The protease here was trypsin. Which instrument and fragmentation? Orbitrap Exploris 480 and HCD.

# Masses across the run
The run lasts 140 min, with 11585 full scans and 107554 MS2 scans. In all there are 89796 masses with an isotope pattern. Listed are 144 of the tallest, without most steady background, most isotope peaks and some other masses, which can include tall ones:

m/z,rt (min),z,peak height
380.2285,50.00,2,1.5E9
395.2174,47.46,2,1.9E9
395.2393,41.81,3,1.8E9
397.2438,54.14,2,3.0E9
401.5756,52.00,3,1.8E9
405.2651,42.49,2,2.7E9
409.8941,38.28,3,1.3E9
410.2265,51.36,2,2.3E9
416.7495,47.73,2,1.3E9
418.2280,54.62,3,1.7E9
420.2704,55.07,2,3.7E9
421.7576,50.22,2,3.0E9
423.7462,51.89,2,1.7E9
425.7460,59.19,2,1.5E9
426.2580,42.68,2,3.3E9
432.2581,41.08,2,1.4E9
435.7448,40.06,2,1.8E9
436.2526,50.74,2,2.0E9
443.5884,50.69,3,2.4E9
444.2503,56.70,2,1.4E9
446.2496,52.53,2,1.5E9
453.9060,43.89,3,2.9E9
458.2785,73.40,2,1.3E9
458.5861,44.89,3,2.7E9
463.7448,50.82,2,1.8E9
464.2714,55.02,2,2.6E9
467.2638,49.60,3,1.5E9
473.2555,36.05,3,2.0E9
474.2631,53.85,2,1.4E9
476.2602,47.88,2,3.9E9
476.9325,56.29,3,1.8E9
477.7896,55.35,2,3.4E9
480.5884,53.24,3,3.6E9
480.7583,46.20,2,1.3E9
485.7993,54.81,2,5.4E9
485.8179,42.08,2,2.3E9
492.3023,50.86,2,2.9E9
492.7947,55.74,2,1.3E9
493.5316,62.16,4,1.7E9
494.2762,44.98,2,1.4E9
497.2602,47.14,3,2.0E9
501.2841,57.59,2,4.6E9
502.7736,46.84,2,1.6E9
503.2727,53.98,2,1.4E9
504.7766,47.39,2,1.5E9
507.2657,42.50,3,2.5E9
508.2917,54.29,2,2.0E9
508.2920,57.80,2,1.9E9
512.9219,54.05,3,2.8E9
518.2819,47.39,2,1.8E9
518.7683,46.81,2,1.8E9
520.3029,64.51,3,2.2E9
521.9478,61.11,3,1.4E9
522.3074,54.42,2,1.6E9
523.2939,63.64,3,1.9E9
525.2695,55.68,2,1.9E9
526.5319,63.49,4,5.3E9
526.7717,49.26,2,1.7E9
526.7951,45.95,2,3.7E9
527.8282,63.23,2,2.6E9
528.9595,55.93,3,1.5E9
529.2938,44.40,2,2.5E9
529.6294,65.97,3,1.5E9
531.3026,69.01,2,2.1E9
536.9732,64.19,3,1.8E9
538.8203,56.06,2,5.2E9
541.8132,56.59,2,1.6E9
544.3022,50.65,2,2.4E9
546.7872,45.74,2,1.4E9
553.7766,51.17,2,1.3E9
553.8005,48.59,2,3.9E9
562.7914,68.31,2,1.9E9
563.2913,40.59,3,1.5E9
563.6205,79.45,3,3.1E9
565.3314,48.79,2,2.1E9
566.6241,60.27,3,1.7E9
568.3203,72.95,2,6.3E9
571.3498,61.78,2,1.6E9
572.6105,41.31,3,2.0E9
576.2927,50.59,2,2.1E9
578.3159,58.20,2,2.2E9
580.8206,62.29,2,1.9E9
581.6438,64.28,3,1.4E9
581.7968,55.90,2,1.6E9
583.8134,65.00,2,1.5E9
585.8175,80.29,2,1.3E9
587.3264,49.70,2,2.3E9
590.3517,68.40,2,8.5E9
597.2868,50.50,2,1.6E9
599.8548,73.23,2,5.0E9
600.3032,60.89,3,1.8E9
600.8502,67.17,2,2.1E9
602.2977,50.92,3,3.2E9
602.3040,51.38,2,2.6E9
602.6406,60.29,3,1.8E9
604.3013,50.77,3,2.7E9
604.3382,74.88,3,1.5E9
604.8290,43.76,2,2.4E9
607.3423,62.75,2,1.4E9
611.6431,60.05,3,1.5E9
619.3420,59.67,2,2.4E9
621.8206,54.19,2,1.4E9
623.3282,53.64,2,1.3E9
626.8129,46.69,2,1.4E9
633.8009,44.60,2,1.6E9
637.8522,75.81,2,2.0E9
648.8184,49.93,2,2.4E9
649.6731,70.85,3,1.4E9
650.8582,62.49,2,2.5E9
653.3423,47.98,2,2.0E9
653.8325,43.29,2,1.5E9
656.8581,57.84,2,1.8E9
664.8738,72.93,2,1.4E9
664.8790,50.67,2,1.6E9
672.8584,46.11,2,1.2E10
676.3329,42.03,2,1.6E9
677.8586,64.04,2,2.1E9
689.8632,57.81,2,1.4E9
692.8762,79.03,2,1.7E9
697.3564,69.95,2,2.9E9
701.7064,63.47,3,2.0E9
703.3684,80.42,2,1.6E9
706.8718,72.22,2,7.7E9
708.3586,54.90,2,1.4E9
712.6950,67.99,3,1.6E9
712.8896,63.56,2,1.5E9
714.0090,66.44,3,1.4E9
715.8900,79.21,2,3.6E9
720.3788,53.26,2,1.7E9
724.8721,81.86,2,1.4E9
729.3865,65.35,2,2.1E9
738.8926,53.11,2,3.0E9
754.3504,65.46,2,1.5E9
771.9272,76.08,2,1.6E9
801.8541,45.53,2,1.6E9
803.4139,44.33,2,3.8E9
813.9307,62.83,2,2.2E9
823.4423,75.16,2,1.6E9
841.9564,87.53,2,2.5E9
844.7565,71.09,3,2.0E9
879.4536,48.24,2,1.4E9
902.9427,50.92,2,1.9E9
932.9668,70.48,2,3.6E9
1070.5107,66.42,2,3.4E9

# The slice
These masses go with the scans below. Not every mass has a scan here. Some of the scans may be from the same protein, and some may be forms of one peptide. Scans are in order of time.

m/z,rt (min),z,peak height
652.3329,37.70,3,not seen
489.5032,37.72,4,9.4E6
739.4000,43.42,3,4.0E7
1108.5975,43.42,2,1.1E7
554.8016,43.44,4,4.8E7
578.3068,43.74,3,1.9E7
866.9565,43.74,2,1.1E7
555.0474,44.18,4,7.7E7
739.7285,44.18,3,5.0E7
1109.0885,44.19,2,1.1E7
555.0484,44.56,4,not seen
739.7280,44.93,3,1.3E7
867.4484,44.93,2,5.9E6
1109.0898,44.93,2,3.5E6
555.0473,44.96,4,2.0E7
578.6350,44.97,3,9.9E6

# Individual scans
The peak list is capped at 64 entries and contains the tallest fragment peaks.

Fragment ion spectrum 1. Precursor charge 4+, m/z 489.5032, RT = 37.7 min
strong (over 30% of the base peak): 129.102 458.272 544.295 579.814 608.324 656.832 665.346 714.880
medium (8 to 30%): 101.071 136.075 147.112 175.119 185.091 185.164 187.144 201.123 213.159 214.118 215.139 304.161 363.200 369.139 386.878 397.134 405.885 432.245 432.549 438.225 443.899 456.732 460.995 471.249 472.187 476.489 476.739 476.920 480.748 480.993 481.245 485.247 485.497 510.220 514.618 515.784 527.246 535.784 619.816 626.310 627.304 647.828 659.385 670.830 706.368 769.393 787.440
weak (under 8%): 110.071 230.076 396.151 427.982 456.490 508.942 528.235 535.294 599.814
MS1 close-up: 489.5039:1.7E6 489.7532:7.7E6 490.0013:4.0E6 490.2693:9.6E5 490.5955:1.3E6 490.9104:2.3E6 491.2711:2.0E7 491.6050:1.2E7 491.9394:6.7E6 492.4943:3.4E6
Peak labels: {"175.119": "y1", "304.161": "y2", "659.385": "y5", "787.440": "y6", "458.272": "y7²⁺", "515.784": "y8²⁺", "544.295": "y9²⁺", "363.200": "y9³⁺", "579.814": "y10²⁺", "386.878": "y10³⁺", "608.324": "y11²⁺", "405.885": "y11³⁺", "665.346": "y12²⁺", "443.899": "y12³⁺", "714.880": "y13²⁺", "476.920": "y13³⁺", "514.618": "y14³⁺", "230.076": "b2", "527.246": "b5", "626.310": "b6", "535.294": "y9-H2O²⁺", "535.784": "y9-NH3²⁺", "599.814": "y11-NH3²⁺", "656.832": "y12-NH3²⁺", "706.368": "y13-NH3²⁺", "396.151": "b4-H2O", "397.134": "b4-NH3", "510.220": "b5-NH3", "485.247": "parent-NH3⁴⁺", "185.091": "internal T(-18.01)T", "185.164": "internal IV-CO", "187.144": "internal TI-CO", "213.159": "internal IV", "214.118": "internal VN", "215.139": "internal TI", "101.071": "imm(Q)", "485.497": "parent-NH3⁴⁺ isotope"}
Peptide: DNT(-18.01)TIVNGAGDKQNIKER
Probability correct: 40%
Also possible: DNTT(-18.01)IVNGAGDKQNIKER (40%)
Too few site-determining ions to place the modification firmly.

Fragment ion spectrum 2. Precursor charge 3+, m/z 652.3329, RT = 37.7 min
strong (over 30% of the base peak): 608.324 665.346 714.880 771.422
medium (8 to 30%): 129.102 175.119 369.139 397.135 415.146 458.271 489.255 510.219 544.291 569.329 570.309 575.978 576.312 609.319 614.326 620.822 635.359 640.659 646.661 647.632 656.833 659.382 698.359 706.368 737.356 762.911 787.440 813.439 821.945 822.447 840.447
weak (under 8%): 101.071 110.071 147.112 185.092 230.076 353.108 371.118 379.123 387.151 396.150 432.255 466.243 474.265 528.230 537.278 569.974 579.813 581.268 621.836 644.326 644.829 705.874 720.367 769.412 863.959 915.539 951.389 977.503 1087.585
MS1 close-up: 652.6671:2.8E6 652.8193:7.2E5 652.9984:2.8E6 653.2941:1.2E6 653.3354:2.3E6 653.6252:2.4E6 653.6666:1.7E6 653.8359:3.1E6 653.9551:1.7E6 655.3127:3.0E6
Peak labels: {"175.119": "y1", "432.255": "y3", "659.382": "y5", "787.440": "y6", "915.539": "y7", "458.271": "y7²⁺", "1087.585": "y9", "544.291": "y9²⁺", "579.813": "y10²⁺", "608.324": "y11²⁺", "665.346": "y12²⁺", "714.880": "y13²⁺", "771.422": "y14²⁺", "821.945": "y15²⁺", "575.978": "y16³⁺", "230.076": "b2", "656.833": "y12-NH3²⁺", "705.874": "y13-H2O²⁺", "706.368": "y13-NH3²⁺", "762.911": "y14-NH3²⁺", "813.439": "y15-NH3²⁺", "396.150": "b4-H2O", "397.135": "b4-NH3", "510.219": "b5-NH3", "646.661": "parent-NH3³⁺", "185.092": "internal T(-18.01)T", "101.071": "imm(Q)", "576.312": "y16³⁺ isotope", "822.447": "y15²⁺ isotope"}
Peptide: DNT(-18.01)TIVNGAGDKQNIKER
Probability correct: 80%
Also possible: D(-18.01)NTTIVNGAGDKQNIKER (5%)
Too few site-determining ions to place the modification firmly.

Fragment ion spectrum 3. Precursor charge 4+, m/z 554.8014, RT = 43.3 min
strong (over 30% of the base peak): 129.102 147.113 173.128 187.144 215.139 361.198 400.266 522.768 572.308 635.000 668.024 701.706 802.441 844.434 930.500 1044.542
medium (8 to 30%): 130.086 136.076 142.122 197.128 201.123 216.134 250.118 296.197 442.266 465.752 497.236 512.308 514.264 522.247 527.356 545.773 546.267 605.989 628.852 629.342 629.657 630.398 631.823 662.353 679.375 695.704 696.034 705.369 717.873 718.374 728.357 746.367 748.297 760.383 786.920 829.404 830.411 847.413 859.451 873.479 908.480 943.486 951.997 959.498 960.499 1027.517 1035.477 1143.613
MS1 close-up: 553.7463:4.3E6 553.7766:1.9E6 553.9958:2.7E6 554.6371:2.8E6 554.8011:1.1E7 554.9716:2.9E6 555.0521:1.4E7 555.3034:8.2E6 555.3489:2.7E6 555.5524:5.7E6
Peak labels: {"147.113": "y1", "630.398": "y5", "802.441": "y7", "873.479": "y8", "930.500": "y9", "465.752": "y9²⁺", "1044.542": "y10", "1143.613": "y11", "572.308": "y11²⁺", "628.852": "y12²⁺", "679.375": "y13²⁺", "786.920": "y15²⁺", "844.434": "y16²⁺", "908.480": "y17²⁺", "605.989": "y17³⁺", "951.997": "y18²⁺", "635.000": "y18³⁺", "668.024": "y19³⁺", "701.706": "y20³⁺", "215.139": "b2", "859.451": "b8", "960.499": "b9", "129.102": "y1-H2O", "130.086": "y1-NH3", "1027.517": "y10-NH3", "514.264": "y10-NH3²⁺", "197.128": "b2-H2O", "296.197": "b3-H2O", "512.308": "b5-NH3", "187.144": "a2", "173.128": "internal TV-CO", "201.123": "internal TV", "216.134": "internal SK"}
Peptide: ITVSKDNTTIVNGAGDKQNIK
Probability correct: 99%
Also possible: none

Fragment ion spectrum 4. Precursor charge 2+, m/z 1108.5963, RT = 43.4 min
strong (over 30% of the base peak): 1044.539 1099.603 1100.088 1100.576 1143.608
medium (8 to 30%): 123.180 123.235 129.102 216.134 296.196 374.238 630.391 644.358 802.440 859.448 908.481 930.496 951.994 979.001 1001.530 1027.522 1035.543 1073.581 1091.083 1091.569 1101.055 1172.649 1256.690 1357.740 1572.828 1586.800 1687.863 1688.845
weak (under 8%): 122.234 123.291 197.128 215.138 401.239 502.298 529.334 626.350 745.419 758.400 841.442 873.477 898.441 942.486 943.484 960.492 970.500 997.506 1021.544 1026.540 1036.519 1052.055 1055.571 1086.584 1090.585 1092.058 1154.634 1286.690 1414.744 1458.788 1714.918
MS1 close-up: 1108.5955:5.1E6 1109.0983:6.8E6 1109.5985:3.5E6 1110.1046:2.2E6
Same neutral mass as scan 3, at another charge and at about the same time. Shared peaks include that scan's y5, y7, y8, y9, y10, y11, y17²⁺ and y18²⁺.
Peak labels: {"374.238": "y3", "502.298": "y4", "630.391": "y5", "745.419": "y6", "802.440": "y7", "873.477": "y8", "930.496": "y9", "1044.539": "y10", "1143.608": "y11", "1256.690": "y12", "1357.740": "y13", "1458.788": "y14", "1572.828": "y15", "1687.863": "y16", "908.481": "y17²⁺", "951.994": "y18²⁺", "1001.530": "y19²⁺", "1052.055": "y20²⁺", "215.138": "b2", "401.239": "b4", "529.334": "b5", "644.358": "b6", "758.400": "b7", "859.448": "b8", "960.492": "b9", "1073.581": "b10", "1172.649": "b11", "1286.690": "b12", "1414.744": "b14", "1586.800": "b16", "979.001": "b19²⁺", "1035.543": "b20²⁺", "129.102": "y1-H2O", "1027.522": "y10-NH3", "197.128": "b2-H2O", "296.196": "b3-H2O", "626.350": "b6-H2O", "841.442": "b8-H2O", "942.486": "b9-H2O", "1055.571": "b10-H2O", "1154.634": "b11-H2O", "1100.088": "parent-NH3²⁺", "216.134": "internal SK"}
Peptide: ITVSKDNTTIVNGAGDKQNIK
Probability correct: 99%
Also possible: none

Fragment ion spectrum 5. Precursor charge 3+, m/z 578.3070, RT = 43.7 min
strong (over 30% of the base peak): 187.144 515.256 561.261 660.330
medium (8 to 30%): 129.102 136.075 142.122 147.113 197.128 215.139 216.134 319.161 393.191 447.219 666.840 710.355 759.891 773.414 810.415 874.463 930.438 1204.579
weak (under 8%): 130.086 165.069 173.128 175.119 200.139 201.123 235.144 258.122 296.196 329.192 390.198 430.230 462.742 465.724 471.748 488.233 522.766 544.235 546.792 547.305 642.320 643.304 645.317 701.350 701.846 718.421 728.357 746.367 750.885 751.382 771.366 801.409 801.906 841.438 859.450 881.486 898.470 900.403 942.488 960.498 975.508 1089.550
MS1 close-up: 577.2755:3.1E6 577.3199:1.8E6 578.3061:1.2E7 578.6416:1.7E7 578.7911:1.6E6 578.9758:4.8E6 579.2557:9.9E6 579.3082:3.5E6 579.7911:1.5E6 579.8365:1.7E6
Against scan 3, the neutral mass is about 483.28 Da lighter. The peaks in common include scan 3's b2, b8, b9 and y1. Shifted by that mass: scan 3's y7 to 319.161 (y3 here), y8 to 390.198 (y4 here), y9 to 447.219 (y5 here), y10 to 561.261 (y6 here), y11 to 660.330 (y7 here).
Peak labels: {"147.113": "y1", "319.161": "y3", "390.198": "y4", "447.219": "y5", "561.261": "y6", "660.330": "y7", "773.414": "y8", "874.463": "y9", "975.508": "y10", "1089.550": "y11", "1204.579": "y12", "666.840": "y13²⁺", "710.355": "y14²⁺", "759.891": "y15²⁺", "810.415": "y16²⁺", "215.139": "b2", "859.450": "b8", "430.230": "b8²⁺", "960.498": "b9", "129.102": "y1-H2O", "130.086": "y1-NH3", "544.235": "y6-NH3", "642.320": "y7-H2O", "643.304": "y7-NH3", "701.350": "y14-H2O²⁺", "701.846": "y14-NH3²⁺", "750.885": "y15-H2O²⁺", "751.382": "y15-NH3²⁺", "801.409": "y16-H2O²⁺", "801.906": "y16-NH3²⁺", "197.128": "b2-H2O", "296.196": "b3-H2O", "841.438": "b8-H2O", "942.488": "b9-H2O", "471.748": "b9-H2O²⁺", "187.144": "a2", "173.128": "internal TV-CO", "201.123": "internal TV", "216.134": "internal SK"}
Peptide: ITVSKDNTTIVNGAGDK
Probability correct: 99%
Also possible: none

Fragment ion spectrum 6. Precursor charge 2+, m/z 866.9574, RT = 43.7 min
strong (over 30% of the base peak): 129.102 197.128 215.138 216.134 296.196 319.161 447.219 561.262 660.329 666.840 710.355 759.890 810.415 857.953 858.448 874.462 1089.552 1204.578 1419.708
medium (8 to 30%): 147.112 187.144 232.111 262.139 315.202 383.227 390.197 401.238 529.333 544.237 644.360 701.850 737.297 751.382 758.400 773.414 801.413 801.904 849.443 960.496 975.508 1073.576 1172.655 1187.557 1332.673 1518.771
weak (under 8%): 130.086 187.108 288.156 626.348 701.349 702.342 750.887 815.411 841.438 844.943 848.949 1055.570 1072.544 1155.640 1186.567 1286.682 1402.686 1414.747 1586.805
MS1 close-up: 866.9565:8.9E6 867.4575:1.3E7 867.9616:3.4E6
Same neutral mass as scan 5, at another charge and at about the same time. The peaks in common include that scan's y9, y10, y11, y12, y13²⁺, y14²⁺, y15²⁺ and y16²⁺.
Peak labels: {"147.112": "y1", "262.139": "y2", "319.161": "y3", "390.197": "y4", "447.219": "y5", "561.262": "y6", "660.329": "y7", "773.414": "y8", "874.462": "y9", "975.508": "y10", "1089.552": "y11", "1204.578": "y12", "1332.673": "y13", "666.840": "y13²⁺", "1419.708": "y14", "710.355": "y14²⁺", "1518.771": "y15", "759.890": "y15²⁺", "810.415": "y16²⁺", "215.138": "b2", "401.238": "b4", "529.333": "b5", "644.360": "b6", "758.400": "b7", "960.496": "b9", "1073.576": "b10", "1172.655": "b11", "1286.682": "b12", "1414.747": "b14", "1586.805": "b16", "129.102": "y1-H2O", "130.086": "y1-NH3", "544.237": "y6-NH3", "1186.567": "y12-H2O", "1187.557": "y12-NH3", "1402.686": "y14-NH3", "701.349": "y14-H2O²⁺", "750.887": "y15-H2O²⁺", "751.382": "y15-NH3²⁺", "801.413": "y16-H2O²⁺", "801.904": "y16-NH3²⁺", "197.128": "b2-H2O", "296.196": "b3-H2O", "383.227": "b4-H2O", "626.348": "b6-H2O", "841.438": "b8-H2O", "1055.570": "b10-H2O", "187.144": "a2", "857.953": "parent-H2O²⁺", "858.448": "parent-NH3²⁺", "187.108": "internal VS", "216.134": "internal SK", "288.156": "internal TVS", "315.202": "internal VSK", "701.850": "y14-H2O²⁺ isotope"}
Peptide: ITVSKDNTTIVNGAGDK
Probability correct: 99%
Also possible: none

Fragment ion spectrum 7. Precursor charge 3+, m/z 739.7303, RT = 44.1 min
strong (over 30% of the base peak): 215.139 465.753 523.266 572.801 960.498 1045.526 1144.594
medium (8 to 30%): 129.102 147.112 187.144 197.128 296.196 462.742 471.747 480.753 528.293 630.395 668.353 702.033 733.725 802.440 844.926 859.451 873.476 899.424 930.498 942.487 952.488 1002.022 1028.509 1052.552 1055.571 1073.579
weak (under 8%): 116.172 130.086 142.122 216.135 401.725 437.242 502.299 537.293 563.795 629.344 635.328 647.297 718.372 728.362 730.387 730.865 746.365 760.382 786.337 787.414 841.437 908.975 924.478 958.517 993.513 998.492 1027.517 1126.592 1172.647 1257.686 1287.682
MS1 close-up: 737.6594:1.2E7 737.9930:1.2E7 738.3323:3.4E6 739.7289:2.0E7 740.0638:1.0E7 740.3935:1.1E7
Relative to scan 4, this peptide measures about 0.99 Da heavier. Shared peaks include that scan's b9, b10, b11, y4, y5, y7, y8 and y9. Moved by the same mass, divided by the ion's charge: scan 4's b12 to 1287.682, y10 to 1045.526, y11 to 1144.594, y12 to 1257.686, y17²⁺ to 908.975.
Peak labels: {"147.112": "y1", "502.299": "y4", "630.395": "y5", "802.440": "y7", "401.725": "y7²⁺", "873.476": "y8", "437.242": "y8²⁺", "930.498": "y9", "465.753": "y9²⁺", "1045.526": "y10", "523.266": "y10²⁺", "1144.594": "y11", "572.801": "y11²⁺", "1257.686": "y12", "629.344": "y12²⁺", "730.387": "y14²⁺", "787.414": "y15²⁺", "844.926": "y16²⁺", "908.975": "y17²⁺", "952.488": "y18²⁺", "635.328": "y18³⁺", "1002.022": "y19²⁺", "668.353": "y19³⁺", "1052.552": "y20²⁺", "702.033": "y20³⁺", "215.139": "b2", "859.451": "b8", "960.498": "b9", "480.753": "b9²⁺", "1073.579": "b10", "537.293": "b10²⁺", "1172.647": "b11", "1287.682": "b12", "129.102": "y1-H2O", "130.086": "y1-NH3", "1027.517": "y10-H2O", "1126.592": "y11-H2O", "563.795": "y11-H2O²⁺", "993.513": "y19-NH3²⁺", "197.128": "b2-H2O", "296.196": "b3-H2O", "841.437": "b8-H2O", "942.487": "b9-H2O", "471.747": "b9-H2O²⁺", "1055.571": "b10-H2O", "528.293": "b10-H2O²⁺", "728.362": "b15-NH3²⁺", "187.144": "a2", "733.725": "parent-H2O³⁺", "216.135": "internal SK"}
Peptide: ITVSKDNTTIVN(+0.98)GAGDKQNIK
Probability correct: 99%
Also possible: none

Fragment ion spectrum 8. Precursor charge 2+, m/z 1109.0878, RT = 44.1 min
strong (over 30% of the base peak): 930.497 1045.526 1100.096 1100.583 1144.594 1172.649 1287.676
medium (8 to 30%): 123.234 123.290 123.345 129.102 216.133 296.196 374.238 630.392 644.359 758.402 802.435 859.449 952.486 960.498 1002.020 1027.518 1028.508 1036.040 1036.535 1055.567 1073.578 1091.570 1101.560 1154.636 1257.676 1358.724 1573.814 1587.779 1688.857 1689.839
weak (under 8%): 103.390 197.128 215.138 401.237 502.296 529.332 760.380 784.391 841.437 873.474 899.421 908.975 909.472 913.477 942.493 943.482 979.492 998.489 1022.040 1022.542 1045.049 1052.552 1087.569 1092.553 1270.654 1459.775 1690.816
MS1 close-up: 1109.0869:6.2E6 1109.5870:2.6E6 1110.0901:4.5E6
The same neutral mass as scan 7, in a different charge state and at about the same time. Recurring here: scan 7's y9, y10, y11, y12, y17²⁺, y18²⁺, y19²⁺ and y20²⁺.
Peak labels: {"374.238": "y3", "502.296": "y4", "630.392": "y5", "802.435": "y7", "873.474": "y8", "930.497": "y9", "1045.526": "y10", "1144.594": "y11", "1257.676": "y12", "1358.724": "y13", "1459.775": "y14", "1573.814": "y15", "908.975": "y17²⁺", "952.486": "y18²⁺", "1002.020": "y19²⁺", "1052.552": "y20²⁺", "215.138": "b2", "401.237": "b4", "529.332": "b5", "644.359": "b6", "758.402": "b7", "859.449": "b8", "960.498": "b9", "1073.578": "b10", "1172.649": "b11", "1287.676": "b12", "1587.779": "b16", "979.492": "b19²⁺", "1036.040": "b20²⁺", "129.102": "y1-H2O", "913.477": "y9-NH3", "1027.518": "y10-H2O", "197.128": "b2-H2O", "296.196": "b3-H2O", "841.437": "b8-H2O", "942.493": "b9-H2O", "1055.567": "b10-H2O", "1154.636": "b11-H2O", "1270.654": "b12-NH3", "1100.583": "parent-NH3²⁺", "216.133": "internal SK", "909.472": "y17²⁺ isotope", "1036.535": "b20²⁺ isotope"}
Peptide: ITVSKDNTTIVN(+0.98)GAGDKQNIK
Probability correct: 99%
Also possible: none

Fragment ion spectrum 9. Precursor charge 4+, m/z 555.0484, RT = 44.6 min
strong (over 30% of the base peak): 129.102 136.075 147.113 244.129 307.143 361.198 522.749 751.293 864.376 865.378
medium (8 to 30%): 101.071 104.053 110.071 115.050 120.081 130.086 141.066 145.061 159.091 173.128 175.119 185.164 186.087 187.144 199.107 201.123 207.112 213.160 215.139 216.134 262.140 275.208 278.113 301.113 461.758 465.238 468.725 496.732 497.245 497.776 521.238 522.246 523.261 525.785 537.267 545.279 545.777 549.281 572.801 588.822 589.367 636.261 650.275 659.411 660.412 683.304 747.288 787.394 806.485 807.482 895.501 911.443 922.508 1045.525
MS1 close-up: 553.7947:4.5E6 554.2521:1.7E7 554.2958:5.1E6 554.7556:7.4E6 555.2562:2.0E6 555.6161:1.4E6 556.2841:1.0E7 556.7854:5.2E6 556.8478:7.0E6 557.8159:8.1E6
Peak labels: {"147.113": "y1", "1045.525": "y10", "523.261": "y10²⁺", "572.801": "y11²⁺", "215.139": "b2", "129.102": "y1-H2O", "130.086": "y1-NH3", "187.144": "a2", "101.071": "imm(Q)"}
Peptide: ITVSKDNTTIVN(+0.98)GAGDKQNIK
Probability correct: 45%
Also possible: ITVSKDNTTIVNGAGDKQN(+0.98)IK (5%)
Too few site-determining ions to place the modification firmly.

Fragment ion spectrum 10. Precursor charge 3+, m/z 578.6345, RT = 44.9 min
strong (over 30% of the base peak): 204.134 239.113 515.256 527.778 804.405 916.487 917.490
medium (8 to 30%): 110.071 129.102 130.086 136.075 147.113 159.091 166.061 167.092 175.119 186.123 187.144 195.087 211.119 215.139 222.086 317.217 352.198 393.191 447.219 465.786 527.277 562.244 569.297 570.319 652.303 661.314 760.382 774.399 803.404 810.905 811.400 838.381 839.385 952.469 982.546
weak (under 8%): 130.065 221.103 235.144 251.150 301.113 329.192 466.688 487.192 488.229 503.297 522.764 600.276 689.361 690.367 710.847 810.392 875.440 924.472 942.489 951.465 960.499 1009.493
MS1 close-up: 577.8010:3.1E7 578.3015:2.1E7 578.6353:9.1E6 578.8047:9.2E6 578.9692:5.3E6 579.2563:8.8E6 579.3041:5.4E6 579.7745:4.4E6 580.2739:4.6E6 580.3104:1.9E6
Relative to scan 6, this peptide measures about 0.98 Da heavier. The peaks in common include scan 6's b2, b9, y1 and y5. Shifted by that mass, divided by the ion's charge: that scan's y6 to 562.244, y7 to 661.314, y8 to 774.399, y9 to 875.440, y14²⁺ to 710.847.
Peak labels: {"147.113": "y1", "447.219": "y5", "562.244": "y6", "661.314": "y7", "774.399": "y8", "875.440": "y9", "710.847": "y14²⁺", "760.382": "y15²⁺", "810.905": "y16²⁺", "215.139": "b2", "960.499": "b9", "129.102": "y1-H2O", "130.086": "y1-NH3", "942.489": "b9-H2O", "187.144": "a2", "811.400": "y16²⁺ isotope"}
Peptide: ITVSKDNTTIVN(+0.98)GAGDK
Probability correct: 95%
Also possible: none

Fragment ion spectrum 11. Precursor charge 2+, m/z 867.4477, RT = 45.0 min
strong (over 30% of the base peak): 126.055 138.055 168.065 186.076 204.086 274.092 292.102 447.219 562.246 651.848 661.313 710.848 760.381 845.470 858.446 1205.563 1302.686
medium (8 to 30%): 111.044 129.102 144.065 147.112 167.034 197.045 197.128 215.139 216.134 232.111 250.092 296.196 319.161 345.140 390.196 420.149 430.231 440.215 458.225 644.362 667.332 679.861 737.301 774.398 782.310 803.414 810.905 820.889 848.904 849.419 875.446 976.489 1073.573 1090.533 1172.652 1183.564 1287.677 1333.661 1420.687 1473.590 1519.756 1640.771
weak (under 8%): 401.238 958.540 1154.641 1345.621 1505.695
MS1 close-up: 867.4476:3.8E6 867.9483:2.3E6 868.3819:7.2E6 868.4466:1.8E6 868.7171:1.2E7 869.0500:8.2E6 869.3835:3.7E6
The same neutral mass as scan 10, in a different charge state and at about the same time. Shared peaks include scan 10's y5, y6, y7, y8, y9, y14²⁺, y15²⁺ and y16²⁺.
Peak labels: {"147.112": "y1", "319.161": "y3", "390.196": "y4", "447.219": "y5", "562.246": "y6", "661.313": "y7", "774.398": "y8", "875.446": "y9", "976.489": "y10", "1090.533": "y11", "1205.563": "y12", "1333.661": "y13", "667.332": "y13²⁺", "1420.687": "y14", "710.848": "y14²⁺", "1519.756": "y15", "760.381": "y15²⁺", "810.905": "y16²⁺", "215.139": "b2", "401.238": "b4", "644.362": "b6", "430.231": "b8²⁺", "1073.573": "b10", "1172.652": "b11", "1287.677": "b12", "129.102": "y1-H2O", "197.128": "b2-H2O", "296.196": "b3-H2O", "1154.641": "b11-H2O", "858.446": "parent-H2O²⁺", "216.134": "internal SK"}
Peptide: ITVSKDNTTIVN(+0.98)GAGDK
Probability correct: 99%
Also possible: none

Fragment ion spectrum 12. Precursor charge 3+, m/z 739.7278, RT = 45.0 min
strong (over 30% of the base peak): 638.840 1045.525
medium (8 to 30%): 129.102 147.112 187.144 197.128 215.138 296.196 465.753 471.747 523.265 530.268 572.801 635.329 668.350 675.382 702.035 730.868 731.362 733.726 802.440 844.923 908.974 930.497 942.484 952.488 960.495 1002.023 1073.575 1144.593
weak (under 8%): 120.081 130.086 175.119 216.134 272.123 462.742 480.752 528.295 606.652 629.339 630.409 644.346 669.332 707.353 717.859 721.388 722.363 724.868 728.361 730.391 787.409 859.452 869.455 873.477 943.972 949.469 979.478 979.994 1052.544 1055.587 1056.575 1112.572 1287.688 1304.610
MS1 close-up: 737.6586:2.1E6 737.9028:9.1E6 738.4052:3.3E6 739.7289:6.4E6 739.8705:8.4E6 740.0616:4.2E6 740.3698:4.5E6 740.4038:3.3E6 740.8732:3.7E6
Same neutral mass as scan 8, in a different charge state. Shared peaks include scan 8's y8, y9, y10, y11, y17²⁺, y18²⁺, y19²⁺ and y20²⁺.
Peak labels: {"147.112": "y1", "802.440": "y7", "873.477": "y8", "930.497": "y9", "465.753": "y9²⁺", "1045.525": "y10", "523.265": "y10²⁺", "1144.593": "y11", "572.801": "y11²⁺", "629.339": "y12²⁺", "730.391": "y14²⁺", "787.409": "y15²⁺", "844.923": "y16²⁺", "908.974": "y17²⁺", "952.488": "y18²⁺", "635.329": "y18³⁺", "1002.023": "y19²⁺", "668.350": "y19³⁺", "1052.544": "y20²⁺", "702.035": "y20³⁺", "215.138": "b2", "859.452": "b8", "960.495": "b9", "480.752": "b9²⁺", "1073.575": "b10", "1287.688": "b12", "644.346": "b12²⁺", "129.102": "y1-H2O", "130.086": "y1-NH3", "721.388": "y14-H2O²⁺", "943.972": "y18-NH3²⁺", "197.128": "b2-H2O", "296.196": "b3-H2O", "942.484": "b9-H2O", "471.747": "b9-H2O²⁺", "528.295": "b10-H2O²⁺", "187.144": "a2", "733.726": "parent-H2O³⁺", "216.134": "internal SK", "272.123": "internal VN(+0.98)G"}
Peptide: ITVSKDNTTIVN(+0.98)GAGDKQNIK
Probability correct: 99%
Also possible: none

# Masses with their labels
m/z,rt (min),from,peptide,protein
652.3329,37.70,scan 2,DNT(-18.01)TIVNGAGDKQNIKER (site uncertain),groL
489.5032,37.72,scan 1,DNT(-18.01)TIVNGAGDKQNIKER (site uncertain),groL
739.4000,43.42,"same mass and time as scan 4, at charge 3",ITVSKDNTTIVNGAGDKQNIK,groL
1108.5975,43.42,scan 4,ITVSKDNTTIVNGAGDKQNIK,groL
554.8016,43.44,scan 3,ITVSKDNTTIVNGAGDKQNIK,groL
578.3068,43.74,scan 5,ITVSKDNTTIVNGAGDK,groL
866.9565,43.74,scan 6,ITVSKDNTTIVNGAGDK,groL
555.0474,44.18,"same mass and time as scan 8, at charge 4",ITVSKDNTTIVN(+0.98)GAGDKQNIK,groL
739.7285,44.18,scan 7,ITVSKDNTTIVN(+0.98)GAGDKQNIK,groL
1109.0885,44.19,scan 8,ITVSKDNTTIVN(+0.98)GAGDKQNIK,groL
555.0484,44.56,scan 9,ITVSKDNTTIVN(+0.98)GAGDKQNIK (only a guess),"groL, if the peptide is right"
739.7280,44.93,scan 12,ITVSKDNTTIVN(+0.98)GAGDKQNIK,groL
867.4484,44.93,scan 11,ITVSKDNTTIVN(+0.98)GAGDK,groL
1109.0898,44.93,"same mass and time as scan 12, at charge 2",ITVSKDNTTIVN(+0.98)GAGDKQNIK,groL
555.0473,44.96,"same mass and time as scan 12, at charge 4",ITVSKDNTTIVN(+0.98)GAGDKQNIK,groL
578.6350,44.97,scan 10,ITVSKDNTTIVN(+0.98)GAGDK,groL

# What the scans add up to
- Scans 1, 2, 3, 4, 5, 6, 7, 8, 10, 11 and 12: 3 peptides of Chaperonin GroEL (groL, A0A139LU47, Bacteroides intestinalis). These scans cover residues 323-345 of its 545 residues. Scan 9 may belong here too.